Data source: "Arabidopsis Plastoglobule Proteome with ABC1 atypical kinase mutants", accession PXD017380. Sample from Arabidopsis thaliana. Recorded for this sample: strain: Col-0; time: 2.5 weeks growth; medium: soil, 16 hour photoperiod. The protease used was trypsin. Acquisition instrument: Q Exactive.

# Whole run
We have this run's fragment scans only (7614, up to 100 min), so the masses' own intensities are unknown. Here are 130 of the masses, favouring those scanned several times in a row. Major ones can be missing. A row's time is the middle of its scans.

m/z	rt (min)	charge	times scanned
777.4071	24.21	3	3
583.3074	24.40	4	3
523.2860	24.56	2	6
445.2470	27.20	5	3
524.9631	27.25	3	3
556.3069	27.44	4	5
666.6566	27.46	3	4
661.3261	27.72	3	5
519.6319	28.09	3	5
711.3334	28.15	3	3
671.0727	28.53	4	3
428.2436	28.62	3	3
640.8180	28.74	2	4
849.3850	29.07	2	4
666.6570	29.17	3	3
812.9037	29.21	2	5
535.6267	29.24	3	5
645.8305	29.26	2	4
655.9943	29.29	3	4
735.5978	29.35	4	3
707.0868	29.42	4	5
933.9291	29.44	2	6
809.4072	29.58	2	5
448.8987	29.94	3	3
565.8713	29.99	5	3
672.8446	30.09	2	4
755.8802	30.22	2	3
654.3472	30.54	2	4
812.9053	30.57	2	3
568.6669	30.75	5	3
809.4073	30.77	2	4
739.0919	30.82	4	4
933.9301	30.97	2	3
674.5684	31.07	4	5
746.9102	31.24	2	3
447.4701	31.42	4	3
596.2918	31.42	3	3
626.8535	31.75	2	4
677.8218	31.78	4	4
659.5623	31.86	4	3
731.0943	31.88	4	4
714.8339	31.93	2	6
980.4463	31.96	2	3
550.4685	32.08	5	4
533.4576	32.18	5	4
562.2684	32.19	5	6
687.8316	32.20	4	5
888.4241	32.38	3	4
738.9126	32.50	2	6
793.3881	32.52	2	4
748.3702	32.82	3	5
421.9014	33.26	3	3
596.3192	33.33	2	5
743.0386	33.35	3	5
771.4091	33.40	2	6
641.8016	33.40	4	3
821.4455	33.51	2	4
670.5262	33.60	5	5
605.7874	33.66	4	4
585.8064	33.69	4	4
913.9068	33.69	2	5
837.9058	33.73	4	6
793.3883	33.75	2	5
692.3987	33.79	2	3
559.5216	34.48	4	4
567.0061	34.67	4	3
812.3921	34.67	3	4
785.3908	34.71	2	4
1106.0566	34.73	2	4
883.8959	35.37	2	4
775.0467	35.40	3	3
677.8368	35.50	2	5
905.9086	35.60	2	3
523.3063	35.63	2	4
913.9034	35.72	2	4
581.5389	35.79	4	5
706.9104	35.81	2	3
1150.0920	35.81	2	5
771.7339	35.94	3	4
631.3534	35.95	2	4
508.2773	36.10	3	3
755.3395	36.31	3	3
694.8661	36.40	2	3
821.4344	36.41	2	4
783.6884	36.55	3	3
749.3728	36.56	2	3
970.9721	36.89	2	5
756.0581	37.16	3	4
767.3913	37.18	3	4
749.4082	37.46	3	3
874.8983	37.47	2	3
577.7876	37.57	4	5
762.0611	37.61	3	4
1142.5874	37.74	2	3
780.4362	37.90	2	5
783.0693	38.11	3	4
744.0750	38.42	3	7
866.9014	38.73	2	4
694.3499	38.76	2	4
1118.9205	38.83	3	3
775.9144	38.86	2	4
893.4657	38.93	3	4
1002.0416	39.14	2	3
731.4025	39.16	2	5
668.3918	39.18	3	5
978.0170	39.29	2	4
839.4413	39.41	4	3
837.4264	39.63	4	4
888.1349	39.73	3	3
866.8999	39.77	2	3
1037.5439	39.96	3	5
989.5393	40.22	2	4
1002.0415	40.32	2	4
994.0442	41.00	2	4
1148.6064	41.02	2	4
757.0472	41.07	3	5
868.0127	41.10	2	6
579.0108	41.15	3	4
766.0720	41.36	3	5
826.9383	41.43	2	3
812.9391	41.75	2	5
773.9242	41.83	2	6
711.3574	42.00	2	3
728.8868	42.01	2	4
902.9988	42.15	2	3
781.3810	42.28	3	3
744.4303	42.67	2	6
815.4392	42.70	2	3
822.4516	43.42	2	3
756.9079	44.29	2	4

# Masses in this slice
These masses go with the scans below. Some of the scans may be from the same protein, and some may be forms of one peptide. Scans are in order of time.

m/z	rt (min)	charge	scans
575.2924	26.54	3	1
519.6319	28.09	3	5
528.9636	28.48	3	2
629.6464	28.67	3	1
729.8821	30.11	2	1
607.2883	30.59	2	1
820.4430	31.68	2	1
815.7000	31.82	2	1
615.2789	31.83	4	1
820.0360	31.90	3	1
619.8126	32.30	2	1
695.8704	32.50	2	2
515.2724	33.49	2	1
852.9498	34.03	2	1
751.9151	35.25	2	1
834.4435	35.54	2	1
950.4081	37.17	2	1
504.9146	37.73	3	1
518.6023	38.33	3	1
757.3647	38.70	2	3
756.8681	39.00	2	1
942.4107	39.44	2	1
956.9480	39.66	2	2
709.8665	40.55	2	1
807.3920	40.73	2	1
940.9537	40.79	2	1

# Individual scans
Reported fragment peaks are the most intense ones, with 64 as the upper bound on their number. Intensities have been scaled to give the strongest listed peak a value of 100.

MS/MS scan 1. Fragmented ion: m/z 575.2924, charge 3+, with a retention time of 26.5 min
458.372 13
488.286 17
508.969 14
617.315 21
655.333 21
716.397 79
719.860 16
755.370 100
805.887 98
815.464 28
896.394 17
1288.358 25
Peaks accounted for: 488.286 = y4; 617.315 = y5 +E; 716.397 = y6 +V; 815.464 = y7 +V; 655.333 = y11^2; 719.860 = y12^2 +E; 755.370 = y13^2 +A; 805.887 = y14^2 +T
Sequence: ITAENENHVVELEAR (0.99)

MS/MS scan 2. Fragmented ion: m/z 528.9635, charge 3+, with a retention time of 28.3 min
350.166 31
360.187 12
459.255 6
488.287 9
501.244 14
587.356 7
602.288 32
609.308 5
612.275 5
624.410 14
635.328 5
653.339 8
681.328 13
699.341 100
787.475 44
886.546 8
Peaks accounted for: 501.244 = y4; 602.288 = y5 +T; 699.341 = y6 +P; 624.410 = b6; 787.475 = b7 +Y; 886.546 = b8 +V; 681.328 = y6-H2O; 488.287 = internal KPVY
Sequence: ISVKPVYVPTS(+27.99)PNR (0.35)

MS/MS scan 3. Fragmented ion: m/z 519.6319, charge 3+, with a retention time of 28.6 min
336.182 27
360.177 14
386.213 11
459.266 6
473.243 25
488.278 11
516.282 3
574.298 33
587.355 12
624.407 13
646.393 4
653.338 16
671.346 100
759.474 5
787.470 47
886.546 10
Peaks accounted for: 386.213 = y3 +PNR; 473.243 = y4 +S; 574.298 = y5 +T; 671.346 = y6 +P; 336.182 = y6^2; 624.407 = b6; 787.470 = b7 +Y; 886.546 = b8 +V; 653.338 = y6-H2O; 759.474 = a7
Sequence: ISVKPVYVPTSPNR (0.90)

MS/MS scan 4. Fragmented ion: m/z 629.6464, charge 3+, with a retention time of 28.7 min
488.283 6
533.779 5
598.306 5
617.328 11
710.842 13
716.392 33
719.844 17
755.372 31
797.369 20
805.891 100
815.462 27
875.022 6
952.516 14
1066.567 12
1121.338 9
Compared with scan 1, the neutral mass is about 163.06 Da heavier. The peaks in common include that scan's y4, y5, y6, y7, y12^2, y13^2 and y14^2.
Peaks accounted for: 488.283 = y4; 617.328 = y5 +E; 716.392 = y6 +V; 815.462 = y7 +V; 952.516 = y8 +H; 1066.567 = y9 +N; 533.779 = y9^2; 598.306 = y10^2 +E; 719.844 = y12^2 +EN; 755.372 = y13^2 +A; 805.891 = y14^2 +T; 710.842 = y12-H2O^2; 797.369 = y14-NH3^2
Sequence: YITAENENHVVELEAR (0.99)

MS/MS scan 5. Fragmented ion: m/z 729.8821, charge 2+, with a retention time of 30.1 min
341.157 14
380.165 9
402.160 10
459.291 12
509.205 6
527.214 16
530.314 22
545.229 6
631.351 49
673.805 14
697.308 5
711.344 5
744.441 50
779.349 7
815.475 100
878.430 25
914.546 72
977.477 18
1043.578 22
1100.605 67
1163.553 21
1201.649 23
Peaks accounted for: 530.314 = y6; 631.351 = y7 +T; 744.441 = y8 +L; 815.475 = y9 +A; 914.546 = y10 +V; 1043.578 = y11 +E; 1100.605 = y12 +G; 1201.649 = y13 +T; 545.229 = b6; 527.214 = b6-H2O; 697.308 = b8-H2O
Sequence: EGATGEVALTAGGGLR (0.99)

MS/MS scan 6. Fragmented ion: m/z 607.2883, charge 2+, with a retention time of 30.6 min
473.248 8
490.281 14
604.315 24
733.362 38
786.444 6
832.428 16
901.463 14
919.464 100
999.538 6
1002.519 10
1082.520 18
Peaks accounted for: 490.281 = y4; 604.315 = y5 +N; 733.362 = y6 +E; 832.428 = y7 +V; 919.464 = y8 +S; 1082.520 = y9 +Y; 473.248 = y4-NH3; 901.463 = y8-H2O
Sequence: MYSVENPAFR (0.99)

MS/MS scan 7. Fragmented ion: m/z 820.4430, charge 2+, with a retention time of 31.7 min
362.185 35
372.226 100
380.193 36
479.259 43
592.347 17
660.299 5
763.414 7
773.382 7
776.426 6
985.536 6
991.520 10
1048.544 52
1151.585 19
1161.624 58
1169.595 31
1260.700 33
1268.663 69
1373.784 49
Peaks accounted for: 372.226 = y4; 776.426 = y8; 991.520 = y10 +NT; 1048.544 = y11 +G; 1161.624 = y12 +L; 1260.700 = y13 +V; 1373.784 = y14 +L; 380.193 = b3 +HEL; 479.259 = b4 +V; 592.347 = b5 +L; 763.414 = b7 +GN; 1169.595 = b11; 1268.663 = b12 +V; 362.185 = b3-H2O; 1151.585 = b11-H2O
Sequence: HELVLGNTFSAVPGAK (0.99)

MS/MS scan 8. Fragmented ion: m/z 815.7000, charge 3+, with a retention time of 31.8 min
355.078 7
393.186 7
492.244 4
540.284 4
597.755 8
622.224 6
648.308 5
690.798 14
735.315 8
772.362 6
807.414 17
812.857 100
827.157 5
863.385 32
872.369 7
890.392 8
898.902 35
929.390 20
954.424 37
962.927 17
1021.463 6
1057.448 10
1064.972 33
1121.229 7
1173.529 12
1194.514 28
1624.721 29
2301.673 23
Peaks accounted for: 622.224 = y5; 735.315 = y6 +I; 872.369 = y7 +H; 929.390 = y8 +G; 1057.448 = y9 +Q; 1194.514 = y10 +H; 597.755 = y10^2; 690.798 = y11^2 +W; 1624.721 = y13 +PF; 812.857 = y13^2; 863.385 = y14^2 +T; 898.902 = y15^2 +A; 962.927 = y16^2 +Q; 1064.972 = y18^2 +GF; 648.308 = b6; 890.392 = y15-NH3^2; 954.424 = y16-NH3^2
Sequence: VSEGFQATPFWHQGHIC(+57.02)DDGR selected as M+1 (0.99)

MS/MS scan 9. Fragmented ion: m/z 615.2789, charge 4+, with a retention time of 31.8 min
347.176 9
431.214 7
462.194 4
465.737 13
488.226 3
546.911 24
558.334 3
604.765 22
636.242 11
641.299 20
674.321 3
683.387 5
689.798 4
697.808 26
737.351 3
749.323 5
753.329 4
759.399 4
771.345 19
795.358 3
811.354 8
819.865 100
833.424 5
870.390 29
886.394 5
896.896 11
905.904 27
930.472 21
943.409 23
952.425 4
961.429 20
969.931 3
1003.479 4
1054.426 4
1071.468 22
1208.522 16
Peaks accounted for: 462.194 = y4; 636.242 = y5 +C(+71.04); 749.323 = y6 +I; 886.394 = y7 +H; 943.409 = y8 +G; 1071.468 = y9 +Q; 1208.522 = y10 +H; 604.765 = y10^2; 697.808 = y11^2 +W; 771.345 = y12^2 +F; 819.865 = y13^2 +P; 546.911 = y13^3; 870.390 = y14^2 +T; 905.904 = y15^2 +A; 969.931 = y16^2 +Q; 1054.426 = y9-NH3; 811.354 = y13-NH3^2; 896.896 = y15-H2O^2; 961.429 = y16-NH3^2
Sequence: VSEGFQATPFWHQGHIC(+71.04)DDGR (0.90)

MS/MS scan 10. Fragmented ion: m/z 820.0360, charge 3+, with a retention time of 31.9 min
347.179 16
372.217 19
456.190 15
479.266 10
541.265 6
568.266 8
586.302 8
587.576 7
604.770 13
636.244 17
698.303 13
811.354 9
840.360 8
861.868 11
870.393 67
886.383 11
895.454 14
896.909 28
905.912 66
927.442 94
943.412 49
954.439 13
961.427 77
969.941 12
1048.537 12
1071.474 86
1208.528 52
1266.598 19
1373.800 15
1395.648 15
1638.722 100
Peaks accounted for: nothing assigned
Sequence: no confident match

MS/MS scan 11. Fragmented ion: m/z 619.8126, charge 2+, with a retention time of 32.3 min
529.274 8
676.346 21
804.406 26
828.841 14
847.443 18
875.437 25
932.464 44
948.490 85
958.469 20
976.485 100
Peaks accounted for: 529.274 = b5; 676.346 = b6 +F; 804.406 = b7 +Q; 875.437 = b8 +A; 976.485 = b9 +T; 958.469 = b9-H2O; 847.443 = a8; 948.490 = a9
Sequence: RVSEGFQATPF (0.99)

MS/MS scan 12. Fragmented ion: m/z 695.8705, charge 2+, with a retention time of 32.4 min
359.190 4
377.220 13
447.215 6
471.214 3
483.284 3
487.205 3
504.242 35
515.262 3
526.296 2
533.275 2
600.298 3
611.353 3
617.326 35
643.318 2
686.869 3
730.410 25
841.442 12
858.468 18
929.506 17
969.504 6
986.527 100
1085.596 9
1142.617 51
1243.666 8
Peaks accounted for: 447.215 = y4; 504.242 = y5 +G; 617.326 = y6 +L; 730.410 = y7 +I; 858.468 = y8 +Q; 929.506 = y9 +A; 986.527 = y10 +G; 1085.596 = y11 +V; 1142.617 = y12 +G; 1243.666 = y13 +T; 533.275 = b6; 600.298 = y6-NH3; 841.442 = y8-NH3; 969.504 = y10-NH3; 515.262 = b6-H2O; 643.318 = b7-H2O; 686.869 = precursor-H2O^2
Sequence: FTGVGAQILGANDK (0.99)

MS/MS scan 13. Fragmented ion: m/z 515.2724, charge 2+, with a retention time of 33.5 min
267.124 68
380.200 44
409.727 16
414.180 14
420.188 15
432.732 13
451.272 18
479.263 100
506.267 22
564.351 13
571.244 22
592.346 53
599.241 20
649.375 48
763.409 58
Relative to scan 7, the neutral mass is about 610.34 Da lighter. Shared peaks include scan 7's b3, b4, b5 and b7.
Peaks accounted for: 380.200 = b3 +HEL; 479.263 = b4 +V; 592.346 = b5 +L; 649.375 = b6 +G; 763.409 = b7 +N; 432.732 = b8^2 +T; 420.188 = y4-H2O; 564.351 = a5; 506.267 = precursor-H2O^2
Sequence: HELVLGNTF (0.99)

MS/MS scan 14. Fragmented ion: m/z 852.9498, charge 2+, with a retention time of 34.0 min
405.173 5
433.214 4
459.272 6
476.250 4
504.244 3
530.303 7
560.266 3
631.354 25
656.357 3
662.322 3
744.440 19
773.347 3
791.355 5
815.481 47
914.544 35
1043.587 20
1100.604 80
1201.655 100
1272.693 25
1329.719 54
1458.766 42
Compared with scan 5, this peptide measures about 246.14 Da heavier. Shared peaks include that scan's y6, y7, y8, y9, y10, y11, y12 and y13. Shifted by that mass: scan 5's b6 to 791.355 (b8 here).
Peaks accounted for: 459.272 = y5; 530.303 = y6 +A; 631.354 = y7 +T; 744.440 = y8 +L; 815.481 = y9 +A; 914.544 = y10 +V; 1043.587 = y11 +E; 1100.604 = y12 +G; 1201.655 = y13 +T; 1272.693 = y14 +A; 1329.719 = y15 +G; 1458.766 = y16 +E; 433.214 = b4; 504.244 = b5 +A; 662.322 = b7 +TG; 791.355 = b8 +E; 656.357 = y15-H2O^2; 773.347 = b8-H2O; 476.250 = a5
Sequence: VFEGATGEVALTAGGGLR (0.99)

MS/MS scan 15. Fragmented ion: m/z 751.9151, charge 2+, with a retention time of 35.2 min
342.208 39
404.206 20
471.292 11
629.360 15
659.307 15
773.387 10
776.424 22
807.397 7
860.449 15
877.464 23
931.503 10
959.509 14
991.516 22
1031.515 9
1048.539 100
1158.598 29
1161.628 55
Relative to scan 7, the neutral mass is about 137.06 Da lighter. Shared peaks include scan 7's y8, y10, y11 and y12. Moved by the same mass: scan 7's b4 to 342.208 (b3 here).
Peaks accounted for: 471.292 = y5; 629.360 = y7 +SA; 776.424 = y8 +F; 877.464 = y9 +T; 991.516 = y10 +N; 1048.539 = y11 +G; 1161.628 = y12 +L; 342.208 = b3 +ELV; 860.449 = y9-NH3; 1031.515 = y11-NH3
Sequence: ELVLGNTFSAVPGAK (0.99)

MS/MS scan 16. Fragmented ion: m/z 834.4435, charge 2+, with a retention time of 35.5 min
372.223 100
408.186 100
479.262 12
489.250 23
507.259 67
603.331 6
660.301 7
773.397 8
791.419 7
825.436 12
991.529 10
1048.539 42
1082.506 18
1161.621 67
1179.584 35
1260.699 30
Peaks accounted for: 372.223 = y4; 991.529 = y10; 1048.539 = y11 +G; 1161.621 = y12 +L; 1260.699 = y13 +V; 408.186 = b3 +(+27.99)-HEL; 507.259 = b4 +V; 791.419 = b7 +LGN; 489.250 = b4-H2O; 773.397 = b7-H2O; 1179.584 = b11-H2O; 479.262 = a4; 825.436 = precursor-H2O^2
Sequence: (+27.99)-HELVLGNTFSAVPGAK (0.40)

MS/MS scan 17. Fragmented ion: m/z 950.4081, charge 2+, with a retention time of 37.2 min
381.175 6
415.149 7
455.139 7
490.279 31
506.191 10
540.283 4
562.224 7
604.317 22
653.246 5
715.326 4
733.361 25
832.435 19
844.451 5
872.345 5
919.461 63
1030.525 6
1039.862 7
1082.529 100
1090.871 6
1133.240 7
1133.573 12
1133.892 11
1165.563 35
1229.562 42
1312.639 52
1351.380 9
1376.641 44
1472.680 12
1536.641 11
Against scan 6, the neutral mass is about 686.24 Da heavier. The peaks in common include that scan's y4, y5, y6, y7, y8 and y9.
Peaks accounted for: 490.279 = y4; 604.317 = y5 +N; 733.361 = y6 +E; 832.435 = y7 +V; 919.461 = y8 +S; 1082.529 = y9 +Y; 1229.562 = y10 +M(+15.99); 1376.641 = y11 +F; 1536.641 = y12 +C(+57.02); 1165.563 = y10-CH4SO; 1312.639 = y11-CH4SO; 653.246 = b5-H2O; 455.139 = internal C(+57.02)FM(+15.99)
Sequence: ESFC(+57.02)FM(+15.99)YSVENPAFR (0.99)

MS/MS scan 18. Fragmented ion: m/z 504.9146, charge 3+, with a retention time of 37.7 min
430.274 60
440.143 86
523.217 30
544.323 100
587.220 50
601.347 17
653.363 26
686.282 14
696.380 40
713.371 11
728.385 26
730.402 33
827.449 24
Peaks accounted for: 430.274 = y4; 544.323 = y5 +N; 730.402 = y6 +W; 827.449 = y7 +P; 440.143 = b3 +M(+15.99)YE; 587.220 = b4 +F; 686.282 = b5 +V; 713.371 = y6-NH3; 523.217 = b4-CH4SO
Sequence: M(+15.99)YEFVPWNGVVR (0.99)

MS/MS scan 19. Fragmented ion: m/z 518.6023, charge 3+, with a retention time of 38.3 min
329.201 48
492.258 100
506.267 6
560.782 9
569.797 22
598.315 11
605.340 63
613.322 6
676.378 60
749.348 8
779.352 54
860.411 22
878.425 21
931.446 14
Peaks accounted for: 492.258 = y4; 605.340 = y5 +L; 676.378 = y6 +A; 569.797 = y10^2; 779.352 = b7; 878.425 = b8 +V; 860.411 = b8-H2O; 931.446 = b9-H2O
Sequence: QSLSPLEVALYGPR with an aluminium ion in place of three protons (+23.958 Da) (unlocalised) (0.40)

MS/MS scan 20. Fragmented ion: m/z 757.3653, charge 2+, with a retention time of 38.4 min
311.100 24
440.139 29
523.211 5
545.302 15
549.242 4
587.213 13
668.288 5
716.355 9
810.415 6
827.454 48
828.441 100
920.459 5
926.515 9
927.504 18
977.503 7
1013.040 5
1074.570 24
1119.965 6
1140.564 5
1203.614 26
Peaks accounted for: 545.302 = y5; 828.441 = y7 +PW; 927.504 = y8 +V; 1074.570 = y9 +F; 1203.614 = y10 +E; 587.213 = b4
Sequence: M(+15.99)YEFVPWN(+0.98)GVVR (0.80)

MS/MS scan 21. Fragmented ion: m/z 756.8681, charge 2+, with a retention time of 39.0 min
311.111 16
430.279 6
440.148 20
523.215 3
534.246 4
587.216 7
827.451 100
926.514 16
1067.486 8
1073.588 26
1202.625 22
The same neutral mass as scan 18, at another charge. The peaks in common include that scan's b3, b4, y4 and y7.
Peaks accounted for: 430.279 = y4; 827.451 = y7 +PWN; 926.514 = y8 +V; 1073.588 = y9 +F; 1202.625 = y10 +E; 311.111 = b2 +M(+15.99)Y; 440.148 = b3 +E; 587.216 = b4 +F; 523.215 = b4-CH4SO
Sequence: M(+15.99)YEFVPWNGVVR (0.90)

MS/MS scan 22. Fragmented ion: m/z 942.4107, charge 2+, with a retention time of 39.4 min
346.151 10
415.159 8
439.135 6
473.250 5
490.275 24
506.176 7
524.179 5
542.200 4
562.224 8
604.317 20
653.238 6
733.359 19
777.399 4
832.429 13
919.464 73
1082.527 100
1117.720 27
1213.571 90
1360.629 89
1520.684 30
Compared with scan 17, the neutral mass is about 15.99 Da lighter. Recurring here: that scan's y4, y5, y6, y7, y8 and y9. Shifted by that mass: scan 17's y10 to 1213.571, y11 to 1360.629.
Peaks accounted for: 490.275 = y4; 604.317 = y5 +N; 733.359 = y6 +E; 832.429 = y7 +V; 919.464 = y8 +S; 1082.527 = y9 +Y; 1213.571 = y10 +M; 1360.629 = y11 +F; 1520.684 = y12 +C(+57.02); 524.179 = b4; 473.250 = y4-NH3; 506.176 = b4-H2O; 653.238 = b5-H2O
Sequence: ESFC(+57.02)FMYSVENPAFR (0.99)

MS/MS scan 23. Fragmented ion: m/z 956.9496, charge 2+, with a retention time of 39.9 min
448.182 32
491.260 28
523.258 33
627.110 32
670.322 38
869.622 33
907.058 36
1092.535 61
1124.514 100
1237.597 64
Peaks accounted for: 523.258 = y4; 670.322 = y5 +F; 1124.514 = y10; 1237.597 = y11 +I; 448.182 = b5
Sequence: SSMAAVEIGGGPWFGTW(+31.99)K (0.20); alternatively SSMAAVEIGGGPW(+31.99)FGTWK (0.15)
These differ only in where the modification sits.

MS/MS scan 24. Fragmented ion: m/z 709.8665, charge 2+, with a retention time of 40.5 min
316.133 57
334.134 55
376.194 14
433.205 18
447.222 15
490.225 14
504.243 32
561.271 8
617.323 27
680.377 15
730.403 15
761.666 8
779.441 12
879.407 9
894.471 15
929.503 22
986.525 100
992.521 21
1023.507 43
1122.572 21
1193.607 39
Compared with scan 12, the neutral mass is about 27.99 Da heavier. Shared peaks include that scan's y4, y5, y6, y7, y9 and y10. Moved by the same mass: scan 12's b6 to 561.271.
Peaks accounted for: 447.222 = y4; 504.243 = y5 +G; 617.323 = y6 +L; 730.403 = y7 +I; 929.503 = y9 +AQ; 986.525 = y10 +G; 334.134 = b3 +(+27.99)-FTG; 433.205 = b4 +V; 490.225 = b5 +G; 561.271 = b6 +A; 316.133 = b3-H2O
Sequence: (+27.99)-FTGVGAQILGANDK (0.85)

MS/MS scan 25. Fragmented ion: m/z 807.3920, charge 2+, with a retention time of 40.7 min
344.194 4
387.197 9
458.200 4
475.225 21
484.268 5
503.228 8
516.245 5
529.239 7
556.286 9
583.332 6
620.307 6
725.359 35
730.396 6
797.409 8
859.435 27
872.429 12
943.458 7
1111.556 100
Peaks accounted for: 529.239 = y4; 725.359 = y6 +PV; 872.429 = y7 +F; 943.458 = y8 +A; 1111.556 = y10 +PA; 556.286 = y10^2; 503.228 = b5; 344.194 = internal FPV
Sequence: STAGWPAAFPVFEPH (0.90)

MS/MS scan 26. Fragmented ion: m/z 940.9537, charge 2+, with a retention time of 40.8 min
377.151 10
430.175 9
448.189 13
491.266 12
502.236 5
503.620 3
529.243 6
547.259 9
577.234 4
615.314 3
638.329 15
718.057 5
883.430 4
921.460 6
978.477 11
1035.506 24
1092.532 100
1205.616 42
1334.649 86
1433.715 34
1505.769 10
Peaks accounted for: 491.266 = y4; 638.329 = y5 +F; 921.460 = y7 +PW; 978.477 = y8 +G; 1035.506 = y9 +G; 1092.532 = y10 +G; 1205.616 = y11 +I; 1334.649 = y12 +E; 1433.715 = y13 +V; 377.151 = b4; 448.189 = b5 +A; 547.259 = b6 +V; 430.175 = b5-H2O; 529.243 = b6-H2O
Sequence: SSMAAVEIGGGPWFGTWK (0.99)

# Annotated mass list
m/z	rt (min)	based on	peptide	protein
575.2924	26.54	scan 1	ITAENENHVVELEAR	VTE1
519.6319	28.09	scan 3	ISVKPVYVPTSPNR	VTE1
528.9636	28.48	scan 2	ISVKPVYVPTS(+27.99)PNR (only a guess)	VTE1, if the peptide is right
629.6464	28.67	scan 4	YITAENENHVVELEAR	VTE1
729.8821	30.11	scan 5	EGATGEVALTAGGGLR	VTE1
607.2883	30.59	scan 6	MYSVENPAFR	VTE1
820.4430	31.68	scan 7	HELVLGNTFSAVPGAK	VTE1
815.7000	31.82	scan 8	VSEGFQATPFWHQGHIC(+57.02)DDGR selected as M+1	VTE1
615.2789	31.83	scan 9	VSEGFQATPFWHQGHIC(+71.04)DDGR	VTE1
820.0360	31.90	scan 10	not assigned	-
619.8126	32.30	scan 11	RVSEGFQATPF	VTE1
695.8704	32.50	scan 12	FTGVGAQILGANDK	VTE1
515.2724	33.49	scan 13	HELVLGNTF	VTE1
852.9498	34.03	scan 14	VFEGATGEVALTAGGGLR	VTE1
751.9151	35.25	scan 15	ELVLGNTFSAVPGAK	VTE1
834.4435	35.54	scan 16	(+27.99)-HELVLGNTFSAVPGAK (only a guess)	VTE1, if the peptide is right
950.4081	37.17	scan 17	ESFC(+57.02)FM(+15.99)YSVENPAFR	VTE1
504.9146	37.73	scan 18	M(+15.99)YEFVPWNGVVR	VTE1
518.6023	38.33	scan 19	QSLSPLEVALYGPR with an aluminium ion in place of three protons (+23.958 Da) (unlocalised) (only a guess)	VTE1, if the peptide is right
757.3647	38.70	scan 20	M(+15.99)YEFVPWN(+0.98)GVVR (uncertain)	VTE1, if the peptide is right
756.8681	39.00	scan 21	M(+15.99)YEFVPWNGVVR	VTE1
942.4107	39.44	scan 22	ESFC(+57.02)FMYSVENPAFR	VTE1
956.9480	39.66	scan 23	SSMAAVEIGGGPWFGTW(+31.99)K (only a guess)	VTE1, if the peptide is right
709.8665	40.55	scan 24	(+27.99)-FTGVGAQILGANDK	VTE1
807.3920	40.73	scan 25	STAGWPAAFPVFEPH	VTE1
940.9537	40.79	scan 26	SSMAAVEIGGGPWFGTWK	VTE1

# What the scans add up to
- Scans 1, 3, 4, 5, 6, 7, 8, 9, 11, 12, 13, 14, 15, 17, 18, 21, 22, 24, 25 and 26: 16 peptides of Tocopherol cyclase, chloroplastic (VTE1, Q94FY7). These scans cover residues 60-73, 106-120, 135-148, 165-180, 194-215, 246-260, 309-326, 349-360, 370-385 and 436-453 of its 488 residues. Scans 2, 16, 19, 20 and 23 may belong here too.